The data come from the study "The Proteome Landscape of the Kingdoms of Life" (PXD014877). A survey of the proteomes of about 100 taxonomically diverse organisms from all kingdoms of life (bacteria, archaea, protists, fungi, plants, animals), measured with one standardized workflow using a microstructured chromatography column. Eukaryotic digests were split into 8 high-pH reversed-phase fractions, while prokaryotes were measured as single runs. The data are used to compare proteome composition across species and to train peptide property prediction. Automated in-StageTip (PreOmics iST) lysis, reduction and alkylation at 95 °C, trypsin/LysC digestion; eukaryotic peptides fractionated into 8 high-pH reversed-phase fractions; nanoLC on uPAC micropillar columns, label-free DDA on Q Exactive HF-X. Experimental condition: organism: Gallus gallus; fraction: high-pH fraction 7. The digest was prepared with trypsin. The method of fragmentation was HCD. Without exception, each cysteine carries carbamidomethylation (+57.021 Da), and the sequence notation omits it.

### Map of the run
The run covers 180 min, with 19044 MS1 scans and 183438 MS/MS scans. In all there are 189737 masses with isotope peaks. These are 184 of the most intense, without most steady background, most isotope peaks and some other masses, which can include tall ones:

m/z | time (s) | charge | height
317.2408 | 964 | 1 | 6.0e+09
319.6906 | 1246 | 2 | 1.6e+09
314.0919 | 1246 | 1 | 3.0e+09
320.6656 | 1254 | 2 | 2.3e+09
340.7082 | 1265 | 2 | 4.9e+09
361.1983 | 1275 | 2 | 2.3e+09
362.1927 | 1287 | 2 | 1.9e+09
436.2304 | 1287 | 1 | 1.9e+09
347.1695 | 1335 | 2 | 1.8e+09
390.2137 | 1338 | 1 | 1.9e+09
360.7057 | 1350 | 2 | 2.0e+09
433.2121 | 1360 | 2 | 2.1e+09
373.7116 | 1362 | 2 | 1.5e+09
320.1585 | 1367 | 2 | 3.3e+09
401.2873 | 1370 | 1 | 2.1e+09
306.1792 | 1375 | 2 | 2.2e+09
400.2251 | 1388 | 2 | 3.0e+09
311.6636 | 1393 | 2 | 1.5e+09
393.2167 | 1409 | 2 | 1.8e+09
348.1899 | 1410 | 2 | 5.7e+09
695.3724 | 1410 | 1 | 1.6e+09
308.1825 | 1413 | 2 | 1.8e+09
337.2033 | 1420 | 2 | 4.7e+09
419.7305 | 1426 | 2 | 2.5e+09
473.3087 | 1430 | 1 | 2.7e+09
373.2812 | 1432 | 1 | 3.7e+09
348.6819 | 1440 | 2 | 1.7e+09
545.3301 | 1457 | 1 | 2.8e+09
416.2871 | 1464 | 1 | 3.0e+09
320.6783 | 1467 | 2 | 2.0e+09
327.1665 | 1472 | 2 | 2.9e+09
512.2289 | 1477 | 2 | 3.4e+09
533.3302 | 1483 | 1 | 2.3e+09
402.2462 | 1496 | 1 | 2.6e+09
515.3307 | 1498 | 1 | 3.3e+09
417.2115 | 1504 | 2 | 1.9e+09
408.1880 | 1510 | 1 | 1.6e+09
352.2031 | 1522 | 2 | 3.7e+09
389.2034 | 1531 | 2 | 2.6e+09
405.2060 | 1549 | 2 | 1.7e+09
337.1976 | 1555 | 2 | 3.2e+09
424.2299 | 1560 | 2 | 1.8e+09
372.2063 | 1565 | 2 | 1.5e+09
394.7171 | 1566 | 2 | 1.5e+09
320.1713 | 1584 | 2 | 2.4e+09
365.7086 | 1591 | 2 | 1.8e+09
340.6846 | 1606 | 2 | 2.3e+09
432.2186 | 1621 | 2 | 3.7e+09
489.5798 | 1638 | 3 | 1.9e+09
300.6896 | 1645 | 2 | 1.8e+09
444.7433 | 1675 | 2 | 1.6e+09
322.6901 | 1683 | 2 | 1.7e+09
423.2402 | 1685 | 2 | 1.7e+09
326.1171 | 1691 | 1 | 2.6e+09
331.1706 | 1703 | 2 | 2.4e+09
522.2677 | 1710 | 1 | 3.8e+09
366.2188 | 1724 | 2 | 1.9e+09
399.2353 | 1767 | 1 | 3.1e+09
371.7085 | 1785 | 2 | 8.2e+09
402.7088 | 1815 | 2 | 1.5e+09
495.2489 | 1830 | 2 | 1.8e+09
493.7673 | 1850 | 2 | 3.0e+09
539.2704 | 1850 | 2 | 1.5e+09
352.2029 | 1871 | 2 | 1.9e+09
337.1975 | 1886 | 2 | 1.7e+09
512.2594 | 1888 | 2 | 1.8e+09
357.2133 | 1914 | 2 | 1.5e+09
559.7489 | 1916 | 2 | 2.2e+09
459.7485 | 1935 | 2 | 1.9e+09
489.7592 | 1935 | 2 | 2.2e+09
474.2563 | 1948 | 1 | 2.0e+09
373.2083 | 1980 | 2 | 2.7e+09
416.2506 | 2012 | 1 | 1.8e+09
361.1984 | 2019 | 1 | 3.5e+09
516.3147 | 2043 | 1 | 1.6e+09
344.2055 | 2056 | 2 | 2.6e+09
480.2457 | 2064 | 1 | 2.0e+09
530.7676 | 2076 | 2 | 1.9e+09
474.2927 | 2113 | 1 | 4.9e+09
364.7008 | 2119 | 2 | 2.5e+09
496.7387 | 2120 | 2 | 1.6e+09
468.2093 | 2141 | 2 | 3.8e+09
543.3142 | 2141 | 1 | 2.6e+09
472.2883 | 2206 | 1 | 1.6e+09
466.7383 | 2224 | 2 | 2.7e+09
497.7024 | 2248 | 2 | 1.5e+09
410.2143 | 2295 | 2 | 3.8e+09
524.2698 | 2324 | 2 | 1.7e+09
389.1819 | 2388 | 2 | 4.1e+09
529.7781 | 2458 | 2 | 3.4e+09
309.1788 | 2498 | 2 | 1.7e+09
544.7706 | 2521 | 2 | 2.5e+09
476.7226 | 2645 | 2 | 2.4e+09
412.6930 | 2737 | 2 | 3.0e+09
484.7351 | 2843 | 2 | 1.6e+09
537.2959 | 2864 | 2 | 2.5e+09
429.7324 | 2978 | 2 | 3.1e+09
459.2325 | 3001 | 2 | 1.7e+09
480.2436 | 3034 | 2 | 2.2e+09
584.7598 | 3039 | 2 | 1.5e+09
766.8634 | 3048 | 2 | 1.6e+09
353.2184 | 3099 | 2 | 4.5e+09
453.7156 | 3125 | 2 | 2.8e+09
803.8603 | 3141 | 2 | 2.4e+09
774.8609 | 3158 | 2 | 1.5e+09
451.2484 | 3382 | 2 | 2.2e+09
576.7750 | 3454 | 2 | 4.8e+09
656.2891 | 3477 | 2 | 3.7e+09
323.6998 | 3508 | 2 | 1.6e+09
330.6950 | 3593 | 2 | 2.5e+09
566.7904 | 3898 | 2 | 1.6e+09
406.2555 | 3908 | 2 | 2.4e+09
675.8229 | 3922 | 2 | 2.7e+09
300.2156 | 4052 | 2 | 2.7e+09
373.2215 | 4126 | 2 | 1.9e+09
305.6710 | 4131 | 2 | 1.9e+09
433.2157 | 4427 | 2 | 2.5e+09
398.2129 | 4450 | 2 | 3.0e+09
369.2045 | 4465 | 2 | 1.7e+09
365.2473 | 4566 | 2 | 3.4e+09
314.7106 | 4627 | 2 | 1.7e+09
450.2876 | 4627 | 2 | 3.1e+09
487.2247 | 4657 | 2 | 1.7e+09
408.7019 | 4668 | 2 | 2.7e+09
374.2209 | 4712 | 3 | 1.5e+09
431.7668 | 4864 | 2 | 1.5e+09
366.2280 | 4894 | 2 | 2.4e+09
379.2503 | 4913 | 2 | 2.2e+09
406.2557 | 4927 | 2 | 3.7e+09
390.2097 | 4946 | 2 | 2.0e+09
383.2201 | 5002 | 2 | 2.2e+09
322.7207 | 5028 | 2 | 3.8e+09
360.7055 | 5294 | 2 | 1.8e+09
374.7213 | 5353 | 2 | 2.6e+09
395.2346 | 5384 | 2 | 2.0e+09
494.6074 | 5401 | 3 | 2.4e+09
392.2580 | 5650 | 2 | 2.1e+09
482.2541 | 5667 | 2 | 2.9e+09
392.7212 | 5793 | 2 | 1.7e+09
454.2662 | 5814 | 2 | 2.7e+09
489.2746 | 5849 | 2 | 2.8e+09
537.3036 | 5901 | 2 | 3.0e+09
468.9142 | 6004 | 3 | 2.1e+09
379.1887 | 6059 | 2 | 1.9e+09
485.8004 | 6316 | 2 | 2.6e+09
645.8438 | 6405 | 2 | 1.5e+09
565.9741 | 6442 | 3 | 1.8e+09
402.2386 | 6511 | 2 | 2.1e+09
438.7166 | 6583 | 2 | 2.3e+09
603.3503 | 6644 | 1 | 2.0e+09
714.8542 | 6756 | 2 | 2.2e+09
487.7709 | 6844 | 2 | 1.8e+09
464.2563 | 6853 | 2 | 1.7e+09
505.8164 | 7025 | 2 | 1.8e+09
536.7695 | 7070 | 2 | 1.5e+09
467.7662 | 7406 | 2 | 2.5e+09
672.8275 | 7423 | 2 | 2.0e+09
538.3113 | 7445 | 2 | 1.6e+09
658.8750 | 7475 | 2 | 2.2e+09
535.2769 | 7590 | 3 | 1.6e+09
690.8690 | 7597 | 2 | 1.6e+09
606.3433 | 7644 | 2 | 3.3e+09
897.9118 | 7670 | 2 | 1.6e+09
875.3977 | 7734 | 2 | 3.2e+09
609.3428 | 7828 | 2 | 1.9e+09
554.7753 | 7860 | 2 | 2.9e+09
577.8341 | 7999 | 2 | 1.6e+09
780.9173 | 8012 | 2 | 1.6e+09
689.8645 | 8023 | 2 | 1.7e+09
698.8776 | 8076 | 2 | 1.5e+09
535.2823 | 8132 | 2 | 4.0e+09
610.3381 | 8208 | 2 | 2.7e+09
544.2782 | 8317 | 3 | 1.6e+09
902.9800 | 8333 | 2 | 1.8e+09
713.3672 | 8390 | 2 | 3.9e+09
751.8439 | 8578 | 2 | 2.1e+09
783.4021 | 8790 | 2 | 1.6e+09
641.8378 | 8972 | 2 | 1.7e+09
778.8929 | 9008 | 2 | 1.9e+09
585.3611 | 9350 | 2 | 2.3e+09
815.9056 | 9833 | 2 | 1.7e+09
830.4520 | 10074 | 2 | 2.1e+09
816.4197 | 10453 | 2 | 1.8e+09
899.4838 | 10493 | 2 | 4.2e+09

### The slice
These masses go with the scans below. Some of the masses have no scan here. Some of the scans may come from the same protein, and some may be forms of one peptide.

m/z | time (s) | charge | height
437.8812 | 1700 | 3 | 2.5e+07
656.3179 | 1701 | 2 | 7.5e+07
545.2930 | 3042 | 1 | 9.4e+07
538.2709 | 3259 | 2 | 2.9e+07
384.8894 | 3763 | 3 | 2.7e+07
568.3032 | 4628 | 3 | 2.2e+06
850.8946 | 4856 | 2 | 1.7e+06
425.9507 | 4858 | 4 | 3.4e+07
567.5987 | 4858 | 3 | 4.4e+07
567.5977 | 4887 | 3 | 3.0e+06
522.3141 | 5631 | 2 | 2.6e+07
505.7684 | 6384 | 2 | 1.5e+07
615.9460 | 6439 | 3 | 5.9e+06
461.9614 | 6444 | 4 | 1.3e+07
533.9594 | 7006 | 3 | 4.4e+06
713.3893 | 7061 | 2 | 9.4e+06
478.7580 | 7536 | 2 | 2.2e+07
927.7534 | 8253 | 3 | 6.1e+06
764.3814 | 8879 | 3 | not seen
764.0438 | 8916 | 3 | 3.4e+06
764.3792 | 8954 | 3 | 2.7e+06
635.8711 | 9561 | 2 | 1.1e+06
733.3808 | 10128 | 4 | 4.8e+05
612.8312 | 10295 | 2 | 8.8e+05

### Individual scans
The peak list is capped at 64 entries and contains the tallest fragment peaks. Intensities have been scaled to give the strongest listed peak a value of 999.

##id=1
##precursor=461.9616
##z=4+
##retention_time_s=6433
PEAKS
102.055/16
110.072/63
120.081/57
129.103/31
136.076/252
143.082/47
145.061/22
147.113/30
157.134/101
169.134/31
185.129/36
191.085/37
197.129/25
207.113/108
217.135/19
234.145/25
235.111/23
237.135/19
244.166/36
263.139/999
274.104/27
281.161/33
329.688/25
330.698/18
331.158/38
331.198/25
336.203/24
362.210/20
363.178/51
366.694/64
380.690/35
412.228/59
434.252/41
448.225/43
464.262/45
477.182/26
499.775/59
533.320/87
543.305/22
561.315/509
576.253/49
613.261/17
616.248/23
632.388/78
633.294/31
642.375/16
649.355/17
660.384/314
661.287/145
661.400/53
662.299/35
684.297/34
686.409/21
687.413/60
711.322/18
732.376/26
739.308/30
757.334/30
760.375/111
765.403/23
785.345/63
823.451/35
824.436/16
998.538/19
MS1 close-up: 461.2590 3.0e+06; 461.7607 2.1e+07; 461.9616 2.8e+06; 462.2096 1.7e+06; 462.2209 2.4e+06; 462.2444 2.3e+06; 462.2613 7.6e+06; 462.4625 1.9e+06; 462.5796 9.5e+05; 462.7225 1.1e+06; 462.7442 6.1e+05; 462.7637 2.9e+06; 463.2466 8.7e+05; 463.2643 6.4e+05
Ranking: {"ISMPHEDHITAMCFR": "90%"}
Assigned peaks: 785.345 = y6, 110.072 = immonium H, 120.081 = immonium F, 684.297 = y5, 757.334 = y12^2+, 613.261 = y4, 102.055 = immonium E

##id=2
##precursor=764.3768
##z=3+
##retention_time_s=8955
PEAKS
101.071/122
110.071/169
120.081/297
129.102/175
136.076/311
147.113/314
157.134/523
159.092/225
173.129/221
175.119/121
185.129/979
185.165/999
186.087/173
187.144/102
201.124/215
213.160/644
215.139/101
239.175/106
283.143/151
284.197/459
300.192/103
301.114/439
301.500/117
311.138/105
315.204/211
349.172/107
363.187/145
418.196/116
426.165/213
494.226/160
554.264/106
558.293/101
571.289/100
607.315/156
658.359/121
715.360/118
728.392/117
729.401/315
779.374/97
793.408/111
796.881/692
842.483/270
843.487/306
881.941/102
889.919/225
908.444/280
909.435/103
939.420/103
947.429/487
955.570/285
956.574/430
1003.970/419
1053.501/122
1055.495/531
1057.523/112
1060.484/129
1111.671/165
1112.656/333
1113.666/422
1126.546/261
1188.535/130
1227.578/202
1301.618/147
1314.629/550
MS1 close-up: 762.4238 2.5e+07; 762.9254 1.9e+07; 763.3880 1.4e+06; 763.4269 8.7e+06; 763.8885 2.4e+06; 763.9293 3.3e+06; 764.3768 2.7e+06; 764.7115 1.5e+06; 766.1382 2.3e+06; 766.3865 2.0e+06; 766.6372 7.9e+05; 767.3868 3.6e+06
Ranking: {"ALVLN[+0.9840]GEPGHLQFYCLQSDK isolated at M+1": "90%"}
Assigned peaks: 185.129 = b2, 796.881 = y13^2+, 157.134 = a2, 947.429 = y16^2+, 284.197 = b3, 1003.970 = y17^2+, 147.113 = y1, 136.076 = immonium Y, 120.081 = immonium F, 889.919 = y15^2+, 129.102 = y1-18, 110.071 = immonium H, 607.315 = b12-17^2+, 1301.618 = y10, 1188.535 = y9, 1060.484 = y8, 1053.501 = y18^2+, 101.071 = immonium Q, 349.172 = y3

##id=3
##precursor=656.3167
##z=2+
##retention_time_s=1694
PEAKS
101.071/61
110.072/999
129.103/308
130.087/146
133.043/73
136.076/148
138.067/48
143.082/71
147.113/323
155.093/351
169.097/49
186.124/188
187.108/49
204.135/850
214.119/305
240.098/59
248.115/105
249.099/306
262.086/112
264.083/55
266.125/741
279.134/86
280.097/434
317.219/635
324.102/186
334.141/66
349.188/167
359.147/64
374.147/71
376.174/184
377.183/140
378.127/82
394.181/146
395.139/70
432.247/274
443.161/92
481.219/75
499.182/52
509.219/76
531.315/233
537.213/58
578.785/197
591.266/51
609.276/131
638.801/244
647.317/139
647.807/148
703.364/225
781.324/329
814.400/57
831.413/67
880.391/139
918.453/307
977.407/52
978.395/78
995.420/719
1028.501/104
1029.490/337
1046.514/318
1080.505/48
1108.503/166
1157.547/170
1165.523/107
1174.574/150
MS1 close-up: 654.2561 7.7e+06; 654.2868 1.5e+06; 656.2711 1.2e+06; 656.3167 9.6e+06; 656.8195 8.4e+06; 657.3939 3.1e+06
Ranking: {"HQQSQGDVDLGK": "99%"}
Assigned peaks: 110.072 = immonium H, 204.135 = y2, 266.125 = b2, 995.420 = b9, 317.219 = y3, 1029.490 = y10-17, 781.324 = b7, 147.113 = y1, 1046.514 = y10, 129.103 = y1-18, 918.453 = y9, 249.099 = b2-17, 432.247 = y4, 531.315 = y5, 703.364 = y7, 578.785 = y11-18^2+, 186.124 = y2-18, 376.174 = b3-18, 1157.547 = y11-17, 1108.503 = b10, 1174.574 = y11, 647.807 = p-17^2+, 394.181 = b3, 130.087 = y1-17, 880.391 = b8, 647.317 = p-18^2+, 609.276 = b5, 1165.523 = b11, 248.115 = b2-18, 1028.501 = y10-18, 978.395 = b9-17, 481.219 = b4, 101.071 = immonium Q, 814.400 = y8-17, 977.407 = b9-18, 591.266 = b5-18, 187.108 = y2-17, 1080.505 = a10

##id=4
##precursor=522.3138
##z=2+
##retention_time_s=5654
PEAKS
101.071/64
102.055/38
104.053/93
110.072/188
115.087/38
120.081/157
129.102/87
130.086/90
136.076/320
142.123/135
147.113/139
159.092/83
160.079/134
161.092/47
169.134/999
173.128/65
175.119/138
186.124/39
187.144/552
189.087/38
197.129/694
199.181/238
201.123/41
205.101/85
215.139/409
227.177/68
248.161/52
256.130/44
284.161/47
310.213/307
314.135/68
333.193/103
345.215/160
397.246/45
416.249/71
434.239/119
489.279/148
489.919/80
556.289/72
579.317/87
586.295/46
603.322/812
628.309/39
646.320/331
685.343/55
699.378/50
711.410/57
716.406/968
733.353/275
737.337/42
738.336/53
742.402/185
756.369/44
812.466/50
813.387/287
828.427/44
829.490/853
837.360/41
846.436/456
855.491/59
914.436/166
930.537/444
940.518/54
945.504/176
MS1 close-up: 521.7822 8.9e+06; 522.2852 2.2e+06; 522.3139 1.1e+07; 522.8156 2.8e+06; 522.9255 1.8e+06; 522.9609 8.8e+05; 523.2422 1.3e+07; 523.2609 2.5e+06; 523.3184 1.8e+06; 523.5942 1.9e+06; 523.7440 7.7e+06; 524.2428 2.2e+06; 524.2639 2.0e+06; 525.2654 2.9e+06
Ranking: {"ITIINSNLR": "99%"}
Assigned peaks: 716.406 = y6, 829.490 = y7, 603.322 = y5, 197.129 = b2-18, 187.144 = a2, 930.537 = y8, 215.139 = b2, 310.213 = b3-18, 199.181 = II-28 internal, 489.279 = y4, 175.119 = y1, 227.177 = II internal, 699.378 = y6-17, 812.466 = y7-17, 586.295 = y5-17
Apparently also in the isolation window: MTGAEFFSR (2+, m/z 523.24): 556.289 = y4, 756.369 = y6, 813.387 = y7, 914.436 = y8

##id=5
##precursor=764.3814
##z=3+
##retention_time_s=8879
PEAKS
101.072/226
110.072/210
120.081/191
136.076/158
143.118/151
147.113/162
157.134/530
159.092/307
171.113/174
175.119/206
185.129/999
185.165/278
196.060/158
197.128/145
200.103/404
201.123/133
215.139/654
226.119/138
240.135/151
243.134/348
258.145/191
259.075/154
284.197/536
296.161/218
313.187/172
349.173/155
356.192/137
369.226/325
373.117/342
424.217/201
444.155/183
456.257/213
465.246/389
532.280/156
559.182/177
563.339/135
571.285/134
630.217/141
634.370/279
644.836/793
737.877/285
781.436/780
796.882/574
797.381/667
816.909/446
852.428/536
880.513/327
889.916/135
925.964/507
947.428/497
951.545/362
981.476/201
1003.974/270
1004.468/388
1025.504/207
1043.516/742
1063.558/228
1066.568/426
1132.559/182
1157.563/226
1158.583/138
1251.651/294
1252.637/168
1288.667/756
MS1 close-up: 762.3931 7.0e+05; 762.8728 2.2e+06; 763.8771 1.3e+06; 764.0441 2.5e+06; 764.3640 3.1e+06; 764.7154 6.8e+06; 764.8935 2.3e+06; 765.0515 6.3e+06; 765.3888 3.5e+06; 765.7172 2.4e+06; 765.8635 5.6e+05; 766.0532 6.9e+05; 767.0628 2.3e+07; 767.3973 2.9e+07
Ranking: {"ALVLN[+0.9840]GEPGHLQFYCLQSDK isolated at M+1": "65%"}
Assigned peaks: 185.129 = b2, 797.381 = y13^2+ M+1, 796.882 = y13^2+, 284.197 = b3, 157.134 = a2, 947.428 = y16^2+, 1004.468 = y17^2+ M+1, 1003.974 = y17^2+, 101.072 = immonium Q, 110.072 = immonium H, 120.081 = immonium F, 147.113 = y1, 136.076 = immonium Y, 349.173 = y3, 889.916 = y15^2+

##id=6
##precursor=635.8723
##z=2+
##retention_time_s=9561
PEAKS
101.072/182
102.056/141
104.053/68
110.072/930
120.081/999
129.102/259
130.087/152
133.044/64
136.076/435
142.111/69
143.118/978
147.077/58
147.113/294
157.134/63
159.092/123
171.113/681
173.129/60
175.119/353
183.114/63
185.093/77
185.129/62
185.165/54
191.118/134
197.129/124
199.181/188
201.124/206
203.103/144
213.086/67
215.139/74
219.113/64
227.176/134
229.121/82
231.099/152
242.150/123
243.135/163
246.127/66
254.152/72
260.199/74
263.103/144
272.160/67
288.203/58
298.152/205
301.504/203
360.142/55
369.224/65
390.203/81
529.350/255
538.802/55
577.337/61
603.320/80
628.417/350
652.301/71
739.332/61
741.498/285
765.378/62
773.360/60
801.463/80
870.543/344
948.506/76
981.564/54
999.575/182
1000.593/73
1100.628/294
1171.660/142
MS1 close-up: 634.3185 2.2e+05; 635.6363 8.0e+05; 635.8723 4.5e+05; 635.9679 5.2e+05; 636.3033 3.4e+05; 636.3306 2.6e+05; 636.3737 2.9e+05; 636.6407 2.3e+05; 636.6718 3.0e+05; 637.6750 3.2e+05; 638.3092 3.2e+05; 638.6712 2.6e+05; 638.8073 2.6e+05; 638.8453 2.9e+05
Ranking: {"VATEELVQLLR": "99%"}
Assigned peaks: 143.118 = a2, 171.113 = b2, 175.119 = y1, 628.417 = y5, 870.543 = y7, 1100.628 = y9, 741.498 = y6, 529.350 = y4, 101.072 = immonium Q, 999.575 = y8, 1171.660 = y10, 102.056 = immonium E, 254.152 = b3-18, 272.160 = b3, 577.337 = y10-18^2+, 288.203 = y2, 360.142 = TEE internal, 981.564 = y8-18

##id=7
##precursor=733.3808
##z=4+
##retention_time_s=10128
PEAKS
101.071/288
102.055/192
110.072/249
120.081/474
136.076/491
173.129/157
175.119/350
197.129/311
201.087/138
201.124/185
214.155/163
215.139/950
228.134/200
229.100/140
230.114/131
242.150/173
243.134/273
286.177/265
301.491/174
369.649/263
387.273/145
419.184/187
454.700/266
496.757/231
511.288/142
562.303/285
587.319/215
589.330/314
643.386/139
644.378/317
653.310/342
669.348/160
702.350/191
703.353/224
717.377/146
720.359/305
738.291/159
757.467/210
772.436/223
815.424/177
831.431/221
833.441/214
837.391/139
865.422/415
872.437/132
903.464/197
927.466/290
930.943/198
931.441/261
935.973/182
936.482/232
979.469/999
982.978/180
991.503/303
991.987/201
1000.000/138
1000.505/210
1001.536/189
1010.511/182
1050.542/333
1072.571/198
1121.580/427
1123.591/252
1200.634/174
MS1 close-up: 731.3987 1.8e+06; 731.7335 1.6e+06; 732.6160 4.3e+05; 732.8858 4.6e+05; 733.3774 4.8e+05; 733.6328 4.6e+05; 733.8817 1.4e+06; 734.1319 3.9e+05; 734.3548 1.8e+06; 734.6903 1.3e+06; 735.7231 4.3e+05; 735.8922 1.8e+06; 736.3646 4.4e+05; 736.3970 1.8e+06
Ranking: {"QLYSLDIVQQEYIHQAGLNQSDLVR": "99%"}
Assigned peaks: 136.076 = immonium Y, 175.119 = y1, 1050.542 = b18^2+, 589.330 = y5, 720.359 = b6, 927.466 = y16-17^2+, 101.071 = a1, 110.072 = immonium H, 936.482 = y16^2+ M+1, 831.431 = y7, 587.319 = b5-18, 833.441 = b7, 1000.505 = y17^2+ M+1, 1072.571 = y10, 102.055 = immonium E, 702.350 = b6-18, 1001.536 = y9, 935.973 = y16^2+, 815.424 = b7-18, 1200.634 = y11, 242.150 = b2, 214.155 = a2, 669.348 = y12^2+, 387.273 = y3, 1000.000 = y17^2+

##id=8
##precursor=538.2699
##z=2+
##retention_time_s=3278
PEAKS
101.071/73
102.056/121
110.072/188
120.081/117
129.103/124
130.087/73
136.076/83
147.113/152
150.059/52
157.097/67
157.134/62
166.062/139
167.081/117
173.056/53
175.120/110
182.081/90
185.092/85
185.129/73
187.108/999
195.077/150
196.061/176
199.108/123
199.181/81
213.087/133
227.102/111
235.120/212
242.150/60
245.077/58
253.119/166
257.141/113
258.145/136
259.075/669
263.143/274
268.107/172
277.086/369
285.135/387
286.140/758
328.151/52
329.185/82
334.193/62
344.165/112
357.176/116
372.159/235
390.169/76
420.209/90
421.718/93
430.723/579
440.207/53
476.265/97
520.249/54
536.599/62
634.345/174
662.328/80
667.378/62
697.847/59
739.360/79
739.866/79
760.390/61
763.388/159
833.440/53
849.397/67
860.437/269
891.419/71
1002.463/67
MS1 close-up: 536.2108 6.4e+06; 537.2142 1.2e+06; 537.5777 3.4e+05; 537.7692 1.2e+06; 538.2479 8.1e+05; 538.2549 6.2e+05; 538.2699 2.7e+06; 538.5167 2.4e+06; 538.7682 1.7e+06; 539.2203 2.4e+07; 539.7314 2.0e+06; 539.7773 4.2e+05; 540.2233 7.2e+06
Ranking: {"DVPETIGSEK isolated at M+1": "99%"}
Assigned peaks: 187.108 = a2, 430.723 = y8^2+, 860.437 = y8, 634.345 = y6, 763.388 = y7, 147.113 = y1, 258.145 = y2-18, 129.103 = y1-18, 102.056 = immonium E, 421.718 = y8-18^2+, 420.209 = y4, 130.087 = y1-17, 328.151 = PET internal

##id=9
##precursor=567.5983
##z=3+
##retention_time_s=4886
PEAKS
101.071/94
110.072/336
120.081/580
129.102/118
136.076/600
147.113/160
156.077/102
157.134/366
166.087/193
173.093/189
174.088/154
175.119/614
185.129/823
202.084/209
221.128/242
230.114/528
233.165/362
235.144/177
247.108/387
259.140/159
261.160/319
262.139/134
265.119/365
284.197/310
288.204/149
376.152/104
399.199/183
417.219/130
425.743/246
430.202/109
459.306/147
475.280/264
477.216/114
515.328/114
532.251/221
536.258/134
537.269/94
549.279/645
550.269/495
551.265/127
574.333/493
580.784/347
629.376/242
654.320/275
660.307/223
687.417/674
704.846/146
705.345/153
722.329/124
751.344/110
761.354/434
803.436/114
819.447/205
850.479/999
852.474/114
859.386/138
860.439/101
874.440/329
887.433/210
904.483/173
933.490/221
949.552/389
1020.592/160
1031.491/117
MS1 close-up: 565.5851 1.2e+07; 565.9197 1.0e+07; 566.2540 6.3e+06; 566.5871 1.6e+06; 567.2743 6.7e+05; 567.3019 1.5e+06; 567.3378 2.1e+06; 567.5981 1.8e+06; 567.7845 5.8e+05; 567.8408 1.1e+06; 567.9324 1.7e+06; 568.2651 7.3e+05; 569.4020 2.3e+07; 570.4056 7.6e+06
Ranking: {"EYTFSTLHWHHDK": "99%"}
Assigned peaks: 136.076 = immonium Y, 120.081 = immonium F, 265.119 = a2, 580.784 = y9^2+, 110.072 = immonium H, 654.320 = y10^2+, 399.199 = y3, 147.113 = y1, 705.345 = y11^2+ M+1, 704.846 = y11^2+, 262.139 = y2, 536.258 = y4, 722.329 = y5, 129.102 = y1-18, 430.202 = y6^2+, 376.152 = b3-18, 537.269 = y8^2+

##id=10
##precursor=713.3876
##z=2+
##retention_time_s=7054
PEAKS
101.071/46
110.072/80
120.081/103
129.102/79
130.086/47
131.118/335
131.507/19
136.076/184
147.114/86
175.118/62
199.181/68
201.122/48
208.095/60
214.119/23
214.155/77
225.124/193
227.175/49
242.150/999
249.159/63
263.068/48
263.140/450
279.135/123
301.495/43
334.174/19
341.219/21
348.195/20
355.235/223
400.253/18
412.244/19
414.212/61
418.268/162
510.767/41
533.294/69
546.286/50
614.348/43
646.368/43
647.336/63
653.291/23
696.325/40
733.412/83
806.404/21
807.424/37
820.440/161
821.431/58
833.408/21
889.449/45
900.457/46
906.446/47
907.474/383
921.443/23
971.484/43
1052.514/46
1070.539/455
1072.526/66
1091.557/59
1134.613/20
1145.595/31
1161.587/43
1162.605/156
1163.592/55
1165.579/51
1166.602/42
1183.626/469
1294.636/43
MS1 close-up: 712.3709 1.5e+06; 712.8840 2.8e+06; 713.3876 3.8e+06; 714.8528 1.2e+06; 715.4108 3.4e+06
Ranking: {"LQLYSSSLDGTIK isolated at M+1": "99%"}
Assigned peaks: 242.150 = b2, 1183.626 = y11, 1070.539 = y10, 907.474 = y9, 355.235 = b3, 225.124 = b2-17, 136.076 = immonium Y, 418.268 = y4, 820.440 = y8, 147.114 = y1, 733.412 = y7, 129.102 = y1-18, 214.155 = a2, 533.294 = y5, 647.336 = y12-18^2+, 1165.579 = b11, 201.122 = SL internal, 130.086 = y1-17, 101.071 = immonium Q, 1166.602 = y11-17, 400.253 = y4-18

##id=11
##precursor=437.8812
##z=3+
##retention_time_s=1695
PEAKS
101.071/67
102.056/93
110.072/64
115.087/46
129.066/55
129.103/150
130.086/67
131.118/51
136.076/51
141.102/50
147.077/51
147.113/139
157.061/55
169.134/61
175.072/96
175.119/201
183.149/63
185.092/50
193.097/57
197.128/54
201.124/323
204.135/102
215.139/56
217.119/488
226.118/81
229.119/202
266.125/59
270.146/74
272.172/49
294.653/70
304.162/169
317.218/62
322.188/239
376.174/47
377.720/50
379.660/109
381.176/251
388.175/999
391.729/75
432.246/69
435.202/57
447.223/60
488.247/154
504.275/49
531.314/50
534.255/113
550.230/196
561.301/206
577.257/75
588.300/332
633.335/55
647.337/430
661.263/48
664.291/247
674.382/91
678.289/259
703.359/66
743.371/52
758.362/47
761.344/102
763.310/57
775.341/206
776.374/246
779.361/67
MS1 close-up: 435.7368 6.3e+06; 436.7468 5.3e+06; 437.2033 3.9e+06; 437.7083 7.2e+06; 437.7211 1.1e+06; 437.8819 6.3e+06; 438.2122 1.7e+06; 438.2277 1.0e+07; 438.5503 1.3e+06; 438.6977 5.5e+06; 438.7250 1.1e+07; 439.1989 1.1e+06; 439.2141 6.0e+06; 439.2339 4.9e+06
Same neutral mass as scan 3, at another charge and at about the same time. Shared peaks include scan 3's b2, y1, y2, y3, y4, y5 and y7.
Ranking: {"HQQSQGDVDLGK": "90%"}
Assigned peaks: 129.103 = y1-18, 147.113 = y1, 204.135 = y2, 432.246 = y4, 101.071 = immonium Q, 130.086 = y1-17, 703.359 = y7, 110.072 = immonium H, 317.218 = y3, 266.125 = b2, 763.310 = b7-18, 531.314 = y5, 376.174 = b3-18

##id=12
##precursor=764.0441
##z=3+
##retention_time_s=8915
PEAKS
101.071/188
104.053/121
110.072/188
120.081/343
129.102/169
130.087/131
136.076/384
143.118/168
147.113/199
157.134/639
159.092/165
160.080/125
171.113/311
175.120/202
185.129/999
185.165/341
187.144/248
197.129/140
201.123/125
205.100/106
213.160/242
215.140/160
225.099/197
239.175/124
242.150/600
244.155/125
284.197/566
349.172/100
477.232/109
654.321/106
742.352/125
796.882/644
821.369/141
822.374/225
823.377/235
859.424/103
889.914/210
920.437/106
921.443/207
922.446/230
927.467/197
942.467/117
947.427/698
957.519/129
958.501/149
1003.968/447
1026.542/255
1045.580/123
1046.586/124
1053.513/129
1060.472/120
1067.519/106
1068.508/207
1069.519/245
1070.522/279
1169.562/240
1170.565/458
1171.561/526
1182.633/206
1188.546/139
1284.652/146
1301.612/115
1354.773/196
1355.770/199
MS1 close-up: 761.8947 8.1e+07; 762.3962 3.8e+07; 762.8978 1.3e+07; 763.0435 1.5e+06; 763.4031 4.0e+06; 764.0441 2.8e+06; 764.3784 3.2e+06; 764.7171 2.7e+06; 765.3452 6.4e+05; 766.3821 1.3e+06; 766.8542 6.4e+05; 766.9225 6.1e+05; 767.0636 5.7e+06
Ranking: {"ALVLN[+0.9840]GEPGHLQFYCLQSDK": "99%"}
Assigned peaks: 185.129 = b2, 947.427 = y16^2+, 796.882 = y13^2+, 157.134 = a2, 284.197 = b3, 1003.968 = y17^2+, 136.076 = immonium Y, 120.081 = immonium F, 889.914 = y15^2+, 147.113 = y1, 101.071 = immonium Q, 110.072 = immonium H, 129.102 = y1-18, 1188.546 = y9, 130.087 = y1-17, 1053.513 = y18^2+, 1060.472 = y8, 1301.612 = y10, 477.232 = y4, 349.172 = y3

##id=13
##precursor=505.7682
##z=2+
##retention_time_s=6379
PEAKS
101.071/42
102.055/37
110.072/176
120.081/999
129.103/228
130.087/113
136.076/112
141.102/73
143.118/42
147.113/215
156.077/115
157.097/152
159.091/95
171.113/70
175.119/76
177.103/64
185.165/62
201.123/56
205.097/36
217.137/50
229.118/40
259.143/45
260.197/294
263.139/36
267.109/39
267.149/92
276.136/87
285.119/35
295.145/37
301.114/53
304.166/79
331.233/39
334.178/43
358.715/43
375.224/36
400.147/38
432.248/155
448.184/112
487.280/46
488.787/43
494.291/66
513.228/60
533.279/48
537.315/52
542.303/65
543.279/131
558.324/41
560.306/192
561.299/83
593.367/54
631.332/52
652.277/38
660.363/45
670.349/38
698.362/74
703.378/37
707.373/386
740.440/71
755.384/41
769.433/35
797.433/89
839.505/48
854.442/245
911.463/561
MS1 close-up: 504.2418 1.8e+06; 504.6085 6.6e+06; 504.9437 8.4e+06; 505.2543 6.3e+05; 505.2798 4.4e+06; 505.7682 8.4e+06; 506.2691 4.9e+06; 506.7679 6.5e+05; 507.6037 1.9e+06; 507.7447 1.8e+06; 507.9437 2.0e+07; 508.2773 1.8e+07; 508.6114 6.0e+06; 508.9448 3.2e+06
Ranking: {"VGFFQGDIK": "99%"}
Assigned peaks: 120.081 = immonium F, 911.463 = y8, 707.373 = y6, 260.197 = y2, 854.442 = y7, 129.103 = a2, 147.113 = y1, 560.306 = y5, 432.248 = y4, 157.097 = b2, 543.279 = y5-17, 130.087 = y1-17, 448.184 = FQGD internal, 267.149 = FF-28 internal, 276.136 = FQ internal, 304.166 = b3, 177.103 = GF-28 internal, 201.123 = DI-28 internal, 301.114 = QGD internal, 101.071 = immonium Q, 229.118 = DI internal, 295.145 = FF internal, 205.097 = GF internal, 375.224 = y3

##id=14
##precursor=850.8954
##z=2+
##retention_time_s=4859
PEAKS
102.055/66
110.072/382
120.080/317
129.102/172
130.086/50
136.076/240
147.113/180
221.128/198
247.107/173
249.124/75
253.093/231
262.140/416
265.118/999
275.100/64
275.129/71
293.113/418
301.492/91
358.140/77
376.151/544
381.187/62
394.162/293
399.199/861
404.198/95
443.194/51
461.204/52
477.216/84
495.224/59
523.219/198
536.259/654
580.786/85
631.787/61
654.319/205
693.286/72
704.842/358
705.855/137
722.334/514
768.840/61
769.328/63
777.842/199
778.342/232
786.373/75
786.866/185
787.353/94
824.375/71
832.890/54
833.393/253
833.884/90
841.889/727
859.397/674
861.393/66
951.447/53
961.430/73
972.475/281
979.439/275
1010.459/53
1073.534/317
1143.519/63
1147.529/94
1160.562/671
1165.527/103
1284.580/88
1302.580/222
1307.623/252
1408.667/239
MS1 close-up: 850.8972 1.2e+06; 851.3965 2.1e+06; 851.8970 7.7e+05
The same neutral mass as scan 9, in a different charge state and at about the same time. Recurring here: scan 9's y1, y2, y3, y4, y5, y9^2+, y10^2+ and y11^2+.
Ranking: {"EYTFSTLHWHHDK": "99%"}
Assigned peaks: 265.118 = a2, 399.199 = y3, 841.889 = p-18^2+, 859.397 = y6, 1160.562 = y9, 536.259 = y4, 376.151 = b3-18, 722.334 = y5, 293.113 = b2, 262.140 = y2, 110.072 = immonium H, 704.842 = y11^2+, 1073.534 = y8, 120.080 = immonium F, 394.162 = b3, 972.475 = y7, 979.439 = b8, 1307.623 = y10, 136.076 = immonium Y, 1408.667 = y11, 778.342 = b12^2+ M+1, 253.093 = HD internal, 1302.580 = b10, 654.319 = y10^2+, 777.842 = b12^2+, 523.219 = b4-18, 221.128 = TF-28 internal, 147.113 = y1, 129.102 = y1-18, 1165.527 = b9, 1147.529 = b9-18, 1284.580 = b10-18, 580.786 = y9^2+, 249.124 = TF internal, 786.373 = y12^2+, 961.430 = b8-18, 824.375 = b7-18, 102.055 = a1, 275.100 = b2-18, 1143.519 = y9-17, 381.187 = y3-18, 768.840 = b12-18^2+, 461.204 = HWH internal, 130.086 = y1-17

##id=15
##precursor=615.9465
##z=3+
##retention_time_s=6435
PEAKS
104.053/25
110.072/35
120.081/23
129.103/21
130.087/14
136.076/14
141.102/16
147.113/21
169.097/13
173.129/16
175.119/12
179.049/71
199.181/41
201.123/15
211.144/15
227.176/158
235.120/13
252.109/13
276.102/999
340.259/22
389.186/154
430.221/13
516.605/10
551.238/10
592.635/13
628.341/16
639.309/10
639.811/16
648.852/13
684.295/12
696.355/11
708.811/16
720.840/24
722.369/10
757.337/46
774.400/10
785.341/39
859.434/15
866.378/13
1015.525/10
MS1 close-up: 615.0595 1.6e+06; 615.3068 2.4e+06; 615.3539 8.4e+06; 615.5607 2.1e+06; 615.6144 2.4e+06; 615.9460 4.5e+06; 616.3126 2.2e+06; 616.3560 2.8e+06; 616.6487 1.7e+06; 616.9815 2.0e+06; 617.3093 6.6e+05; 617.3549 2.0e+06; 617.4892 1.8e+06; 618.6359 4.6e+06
Ranking: {"ISMPHEDHITAMCFR isolated at M+1": "90%"}
Assigned peaks: 757.337 = y12^2+, 785.341 = y6, 110.072 = immonium H, 104.053 = immonium M, 120.081 = immonium F, 173.129 = a2, 708.811 = y11^2+, 201.123 = b2, 866.378 = y14^2+, 684.295 = y5, 175.119 = y1

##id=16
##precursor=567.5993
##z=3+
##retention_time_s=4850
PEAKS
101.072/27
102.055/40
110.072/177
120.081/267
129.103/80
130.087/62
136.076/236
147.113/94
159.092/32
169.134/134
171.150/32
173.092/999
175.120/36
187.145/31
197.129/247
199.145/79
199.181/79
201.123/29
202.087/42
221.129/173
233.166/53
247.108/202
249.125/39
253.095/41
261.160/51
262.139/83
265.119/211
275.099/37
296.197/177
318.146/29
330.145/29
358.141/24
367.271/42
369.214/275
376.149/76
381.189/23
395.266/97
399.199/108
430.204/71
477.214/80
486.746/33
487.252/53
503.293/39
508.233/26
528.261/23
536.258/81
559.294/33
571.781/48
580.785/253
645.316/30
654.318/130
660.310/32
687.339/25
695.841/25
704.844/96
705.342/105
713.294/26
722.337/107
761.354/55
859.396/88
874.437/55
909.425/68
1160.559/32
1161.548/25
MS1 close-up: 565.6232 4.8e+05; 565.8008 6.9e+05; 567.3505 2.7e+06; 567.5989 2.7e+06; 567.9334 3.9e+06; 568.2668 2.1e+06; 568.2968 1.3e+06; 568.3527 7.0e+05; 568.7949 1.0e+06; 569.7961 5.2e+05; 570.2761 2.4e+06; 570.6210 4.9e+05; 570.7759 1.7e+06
Same neutral mass as scan 14, at another charge and at about the same time. Shared peaks include that scan's y3, y4, y5, y6, y9, y9^2+, y10^2+ and y11^2+.
Ranking: {"EYTFSTLHWHHDK": "99%"}
Assigned peaks: 120.081 = immonium F, 580.785 = y9^2+, 136.076 = immonium Y, 265.119 = a2, 110.072 = immonium H, 221.129 = TF-28 internal, 654.318 = y10^2+, 399.199 = y3, 722.337 = y5, 705.342 = y11^2+ M+1, 704.844 = y11^2+, 147.113 = y1, 859.396 = y6, 262.139 = y2, 536.258 = y4, 129.103 = y1-18, 376.149 = b3-18, 430.204 = y6^2+, 130.087 = y1-17, 571.781 = y9-18^2+, 253.095 = HD internal, 102.055 = a1, 249.125 = TF internal, 486.746 = y7^2+, 1160.559 = y9, 159.092 = immonium W, 645.316 = y10-18^2+, 695.841 = y11-18^2+, 528.261 = y8-18^2+, 381.189 = y3-18

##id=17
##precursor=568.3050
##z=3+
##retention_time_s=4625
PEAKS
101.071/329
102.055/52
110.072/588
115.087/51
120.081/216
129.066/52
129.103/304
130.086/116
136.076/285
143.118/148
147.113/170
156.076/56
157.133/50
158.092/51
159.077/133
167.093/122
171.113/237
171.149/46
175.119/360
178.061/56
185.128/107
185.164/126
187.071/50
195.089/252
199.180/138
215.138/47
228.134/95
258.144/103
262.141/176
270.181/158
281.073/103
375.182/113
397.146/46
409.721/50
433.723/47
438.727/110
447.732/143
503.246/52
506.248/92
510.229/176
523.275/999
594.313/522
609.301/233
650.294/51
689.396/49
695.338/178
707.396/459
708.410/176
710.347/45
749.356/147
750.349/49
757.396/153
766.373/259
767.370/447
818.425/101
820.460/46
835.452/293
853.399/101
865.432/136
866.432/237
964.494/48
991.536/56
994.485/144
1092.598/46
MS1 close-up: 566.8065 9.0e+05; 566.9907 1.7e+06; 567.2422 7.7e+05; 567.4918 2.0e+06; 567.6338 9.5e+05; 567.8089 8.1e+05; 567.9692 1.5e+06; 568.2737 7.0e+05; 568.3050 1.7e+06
Ranking: {"GHSDLVTGVQLAPHNR isolated at M+2": "90%"}
Assigned peaks: 523.275 = y4, 110.072 = immonium H, 594.313 = y5, 707.396 = y6, 767.370 = b8, 175.119 = y1, 101.071 = immonium Q, 835.452 = y7, 195.089 = b2, 866.432 = b9, 609.301 = b6, 262.141 = y4^2+, 510.229 = b5, 749.356 = b8-18, 994.485 = b10, 159.077 = TG internal, 167.093 = a2, 375.182 = b8-18^2+, 185.128 = LA internal, 258.144 = VTG internal, 818.425 = y7-17, 228.134 = VQ internal, 506.248 = y4-17, 991.536 = y9, 158.092 = y1-17, 157.133 = LA-28 internal, 409.721 = y7-17^2+, 433.723 = b9^2+, 1092.598 = y10, 397.146 = b4, 710.347 = b7

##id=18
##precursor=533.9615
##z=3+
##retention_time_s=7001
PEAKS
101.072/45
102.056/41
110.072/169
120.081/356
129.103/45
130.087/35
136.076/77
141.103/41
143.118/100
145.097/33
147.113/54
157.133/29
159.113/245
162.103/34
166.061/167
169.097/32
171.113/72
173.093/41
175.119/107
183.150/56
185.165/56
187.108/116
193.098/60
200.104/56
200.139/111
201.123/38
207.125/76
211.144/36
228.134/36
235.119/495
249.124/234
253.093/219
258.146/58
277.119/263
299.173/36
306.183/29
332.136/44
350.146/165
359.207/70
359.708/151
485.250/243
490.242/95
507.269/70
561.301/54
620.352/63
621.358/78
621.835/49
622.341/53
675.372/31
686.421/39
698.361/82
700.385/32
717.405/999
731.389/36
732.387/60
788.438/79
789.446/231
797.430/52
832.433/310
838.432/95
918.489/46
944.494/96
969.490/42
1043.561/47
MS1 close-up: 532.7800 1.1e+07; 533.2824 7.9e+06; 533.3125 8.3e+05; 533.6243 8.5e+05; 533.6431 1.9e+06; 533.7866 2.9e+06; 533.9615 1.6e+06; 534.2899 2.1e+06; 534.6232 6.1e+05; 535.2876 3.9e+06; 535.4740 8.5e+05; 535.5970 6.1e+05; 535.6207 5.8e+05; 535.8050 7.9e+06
Ranking: {"SVAVAQVFVHGESLR isolated at M+1": "98%"}
Assigned peaks: 120.081 = immonium F, 159.113 = a2, 110.072 = immonium H, 187.108 = b2, 175.119 = y1, 944.494 = y8, 698.361 = y6, 258.146 = b3, 561.301 = y5, 622.341 = y11^2+ M+1, 797.430 = y7, 621.835 = y11^2+, 1043.561 = y9, 101.072 = immonium Q, 102.056 = immonium E, 299.173 = VAQ internal, 169.097 = b2-18

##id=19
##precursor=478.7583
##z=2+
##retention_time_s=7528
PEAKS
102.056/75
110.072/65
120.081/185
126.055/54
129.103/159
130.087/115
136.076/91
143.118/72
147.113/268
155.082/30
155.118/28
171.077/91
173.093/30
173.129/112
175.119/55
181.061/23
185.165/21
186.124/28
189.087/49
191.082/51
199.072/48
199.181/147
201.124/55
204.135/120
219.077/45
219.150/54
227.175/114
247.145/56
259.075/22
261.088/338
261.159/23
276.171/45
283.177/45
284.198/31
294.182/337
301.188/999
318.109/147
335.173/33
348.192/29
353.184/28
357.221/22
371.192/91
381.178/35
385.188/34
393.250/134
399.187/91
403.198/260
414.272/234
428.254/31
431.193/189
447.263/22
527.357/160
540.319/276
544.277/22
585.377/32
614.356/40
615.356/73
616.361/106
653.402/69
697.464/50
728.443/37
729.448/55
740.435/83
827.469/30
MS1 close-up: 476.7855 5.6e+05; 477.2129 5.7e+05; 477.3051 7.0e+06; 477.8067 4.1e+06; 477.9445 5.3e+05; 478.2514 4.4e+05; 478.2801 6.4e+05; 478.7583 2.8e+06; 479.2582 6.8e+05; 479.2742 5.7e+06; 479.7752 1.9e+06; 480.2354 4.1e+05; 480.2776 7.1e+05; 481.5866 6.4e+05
Ranking: {"ESSLFVFK": "99%"}
Assigned peaks: 294.182 = y2, 540.319 = y4, 147.113 = y1, 120.081 = immonium F, 129.103 = y1-18, 393.250 = y3, 130.087 = y1-17, 399.187 = b4-18, 740.435 = y6, 102.056 = a1, 653.402 = y5, 189.087 = a2, 199.072 = b2-18, 276.171 = y2-18, 827.469 = y7, 348.192 = SLF internal, 447.263 = SLFV internal

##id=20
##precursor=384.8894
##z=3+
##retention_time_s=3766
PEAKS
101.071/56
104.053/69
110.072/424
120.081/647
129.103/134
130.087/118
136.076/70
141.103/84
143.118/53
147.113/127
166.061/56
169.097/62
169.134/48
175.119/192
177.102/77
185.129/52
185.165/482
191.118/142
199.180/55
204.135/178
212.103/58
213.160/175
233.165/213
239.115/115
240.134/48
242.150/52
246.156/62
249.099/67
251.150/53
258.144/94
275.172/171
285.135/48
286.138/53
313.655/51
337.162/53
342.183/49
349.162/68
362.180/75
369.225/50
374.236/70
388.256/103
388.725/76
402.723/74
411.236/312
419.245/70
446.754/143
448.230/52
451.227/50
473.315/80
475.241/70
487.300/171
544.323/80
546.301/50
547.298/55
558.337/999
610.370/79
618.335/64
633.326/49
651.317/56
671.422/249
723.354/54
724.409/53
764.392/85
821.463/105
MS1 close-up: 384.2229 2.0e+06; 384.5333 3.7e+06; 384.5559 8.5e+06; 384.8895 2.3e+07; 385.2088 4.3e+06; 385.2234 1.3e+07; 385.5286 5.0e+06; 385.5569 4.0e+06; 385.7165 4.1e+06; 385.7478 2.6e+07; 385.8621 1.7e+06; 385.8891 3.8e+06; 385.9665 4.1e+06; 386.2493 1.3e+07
Ranking: {"AQHLGSGLLQK isolated at M+1": "80%"}
Assigned peaks: 110.072 = immonium H, 275.172 = y2, 129.103 = y1-18, 147.113 = y1, 130.087 = y1-17, 388.256 = y3, 258.144 = y2-17, 101.071 = immonium Q, 651.317 = b7, 337.162 = b3

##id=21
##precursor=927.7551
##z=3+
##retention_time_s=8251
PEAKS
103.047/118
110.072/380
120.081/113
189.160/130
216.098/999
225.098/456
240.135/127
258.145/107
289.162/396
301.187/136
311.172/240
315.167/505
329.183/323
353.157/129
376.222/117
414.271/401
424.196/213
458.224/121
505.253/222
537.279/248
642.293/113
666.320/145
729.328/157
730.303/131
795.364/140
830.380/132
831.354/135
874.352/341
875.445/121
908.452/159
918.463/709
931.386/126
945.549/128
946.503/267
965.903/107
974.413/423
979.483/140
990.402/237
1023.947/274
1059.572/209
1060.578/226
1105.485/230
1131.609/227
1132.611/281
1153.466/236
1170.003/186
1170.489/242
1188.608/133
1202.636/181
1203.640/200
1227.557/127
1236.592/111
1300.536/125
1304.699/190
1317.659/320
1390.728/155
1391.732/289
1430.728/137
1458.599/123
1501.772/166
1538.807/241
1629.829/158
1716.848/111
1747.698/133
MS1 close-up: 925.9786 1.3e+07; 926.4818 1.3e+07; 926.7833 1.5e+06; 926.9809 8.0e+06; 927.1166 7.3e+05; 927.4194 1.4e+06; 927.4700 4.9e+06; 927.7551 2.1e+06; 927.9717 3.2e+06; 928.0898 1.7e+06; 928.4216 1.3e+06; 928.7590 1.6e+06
Ranking: {"LGSAIEYVSISSDGTFYCTSHTDNR isolated at M+1": "99%"}
Assigned peaks: 216.098 = GSA internal, 974.413 = y17^2+, 289.162 = y2, 110.072 = immonium H, 874.352 = y15^2+, 329.183 = b4, 1023.947 = y18^2+, 311.172 = b4-18, 990.402 = y8, 1153.466 = y9, 1105.485 = y19^2+, 1170.003 = y20^2+, 729.328 = y6, 301.187 = a4, 1747.698 = y15, 830.380 = y7, 240.135 = b3-18, 1300.536 = y10, 1458.599 = y12, 642.293 = y5, 120.081 = immonium F, 258.145 = b3, 965.903 = y17-17^2+

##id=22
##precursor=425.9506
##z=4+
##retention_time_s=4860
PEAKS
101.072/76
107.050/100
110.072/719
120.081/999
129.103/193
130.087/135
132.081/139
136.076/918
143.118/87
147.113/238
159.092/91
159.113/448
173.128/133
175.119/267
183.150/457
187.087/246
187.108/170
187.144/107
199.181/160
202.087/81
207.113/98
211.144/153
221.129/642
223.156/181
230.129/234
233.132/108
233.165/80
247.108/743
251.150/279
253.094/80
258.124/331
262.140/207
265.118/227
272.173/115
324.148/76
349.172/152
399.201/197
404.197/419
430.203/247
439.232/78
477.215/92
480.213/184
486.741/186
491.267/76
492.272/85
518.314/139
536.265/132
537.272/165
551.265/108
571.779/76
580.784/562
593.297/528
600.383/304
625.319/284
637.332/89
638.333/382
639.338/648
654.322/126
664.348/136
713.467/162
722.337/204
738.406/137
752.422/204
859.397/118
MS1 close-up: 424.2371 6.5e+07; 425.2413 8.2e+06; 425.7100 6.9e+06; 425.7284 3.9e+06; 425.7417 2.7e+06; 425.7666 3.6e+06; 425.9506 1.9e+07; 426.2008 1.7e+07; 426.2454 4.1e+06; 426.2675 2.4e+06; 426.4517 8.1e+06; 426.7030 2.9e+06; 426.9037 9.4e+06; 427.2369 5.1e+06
Same neutral mass as scan 9, in a different charge state and at about the same time. Shared peaks include scan 9's y2, y3, y4, y5, y6^2+, y8^2+, y9^2+ and y10^2+.
Ranking: {"EYTFSTLHWHHDK": "99%"}
Assigned peaks: 120.081 = immonium F, 136.076 = immonium Y, 110.072 = immonium H, 580.784 = y9^2+, 430.203 = y6^2+, 147.113 = y1, 265.118 = a2, 262.140 = y2, 722.337 = y5, 399.201 = y3, 129.103 = y1-18, 486.741 = y7^2+, 537.272 = y8^2+, 130.087 = y1-17, 536.265 = y4, 654.322 = y10^2+, 859.397 = y6, 159.092 = immonium W, 439.232 = STLH internal, 571.779 = y9-18^2+

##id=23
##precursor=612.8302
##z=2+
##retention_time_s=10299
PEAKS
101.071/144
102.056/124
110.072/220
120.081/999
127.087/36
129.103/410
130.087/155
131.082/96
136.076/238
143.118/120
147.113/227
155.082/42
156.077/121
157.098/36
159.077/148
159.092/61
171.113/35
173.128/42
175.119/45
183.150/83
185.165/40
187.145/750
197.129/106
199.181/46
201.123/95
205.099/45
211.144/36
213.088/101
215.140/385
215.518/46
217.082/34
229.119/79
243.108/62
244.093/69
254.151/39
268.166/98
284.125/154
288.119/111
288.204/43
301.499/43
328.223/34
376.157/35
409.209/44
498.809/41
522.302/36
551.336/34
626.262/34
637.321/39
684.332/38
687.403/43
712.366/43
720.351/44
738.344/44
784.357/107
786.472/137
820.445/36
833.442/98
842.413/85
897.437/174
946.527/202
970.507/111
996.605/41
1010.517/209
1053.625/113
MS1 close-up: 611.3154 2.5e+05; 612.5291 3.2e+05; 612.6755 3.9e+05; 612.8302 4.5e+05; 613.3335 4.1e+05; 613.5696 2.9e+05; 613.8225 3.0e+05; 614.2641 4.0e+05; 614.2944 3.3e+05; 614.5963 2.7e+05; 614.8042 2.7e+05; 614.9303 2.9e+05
Ranking: {"TIILM[+15.9949]DLFDK": "99%"}
Assigned peaks: 120.081 = immonium F, 187.145 = a2, 129.103 = y1-18, 215.140 = b2, 147.113 = y1, 1010.517 = y8, 946.527 = y8-64, 897.437 = y7, 130.087 = y1-17, 784.357 = y6, 197.129 = b2-18, 833.442 = y7-64, 201.123 = DL-28 internal, 229.119 = DL internal, 409.209 = y3, 637.321 = y5, 376.157 = LM[+15.9949]D internal, 328.223 = b3

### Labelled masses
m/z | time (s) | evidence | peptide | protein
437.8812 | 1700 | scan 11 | HQQSQGDVDLGK | WDR75
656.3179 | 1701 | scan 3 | HQQSQGDVDLGK | WDR75
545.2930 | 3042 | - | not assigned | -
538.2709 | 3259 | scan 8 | DVPETIGSEK isolated at M+1 | WDR75
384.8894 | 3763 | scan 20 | AQHLGSGLLQK isolated at M+1 (uncertain) | ACSL5, if the peptide is right
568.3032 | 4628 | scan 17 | GHSDLVTGVQLAPHNR isolated at M+2 | WDR75
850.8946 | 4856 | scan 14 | EYTFSTLHWHHDK | WDR75
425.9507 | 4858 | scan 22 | EYTFSTLHWHHDK | WDR75
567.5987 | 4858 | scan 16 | EYTFSTLHWHHDK | WDR75
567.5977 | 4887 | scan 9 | EYTFSTLHWHHDK | WDR75
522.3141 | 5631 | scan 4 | ITIINSNLR | WDR75
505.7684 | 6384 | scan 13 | VGFFQGDIK | ACSL5
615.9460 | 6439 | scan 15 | ISMPHEDHITAMCFR isolated at M+1 | WDR75
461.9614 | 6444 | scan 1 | ISMPHEDHITAMCFR | WDR75
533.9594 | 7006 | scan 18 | SVAVAQVFVHGESLR isolated at M+1 | ACSL5
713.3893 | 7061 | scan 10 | LQLYSSSLDGTIK isolated at M+1 | WDR75
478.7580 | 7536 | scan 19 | ESSLFVFK | WDR75
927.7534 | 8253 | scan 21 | LGSAIEYVSISSDGTFYCTSHTDNR isolated at M+1 | WDR75
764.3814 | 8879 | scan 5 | ALVLN[+0.9840]GEPGHLQFYCLQSDK isolated at M+1 (uncertain) | WDR75, if the peptide is right
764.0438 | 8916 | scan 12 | ALVLN[+0.9840]GEPGHLQFYCLQSDK | WDR75
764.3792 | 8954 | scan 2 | ALVLN[+0.9840]GEPGHLQFYCLQSDK isolated at M+1 | WDR75
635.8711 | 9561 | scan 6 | VATEELVQLLR | WDR75
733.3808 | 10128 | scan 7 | QLYSLDIVQQEYIHQAGLNQSDLVR | WDR75
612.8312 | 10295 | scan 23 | TIILM[+15.9949]DLFDK | ACSL5

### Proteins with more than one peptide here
- Scans 1, 2, 3, 4, 6, 7, 8, 9, 10, 11, 12, 14, 15, 16, 17, 19, 21 and 22: 12 peptides of WD repeat domain 75 (WDR75, A0A8V0YHC2). These scans cover residues 66-105, 260-272, 311-344, 370-414, 457-471, 627-634, 661-670 and 727-738 of its 852 residues. Scan 5 may belong here too.
- Scans 13, 18 and 23: 3 peptides of Long-chain-fatty-acid--CoA ligase (ACSL5, A0A8V0ZC41). These scans cover residues 208-217, 326-334 and 565-579 of its 683 residues. Scan 20 may belong here too.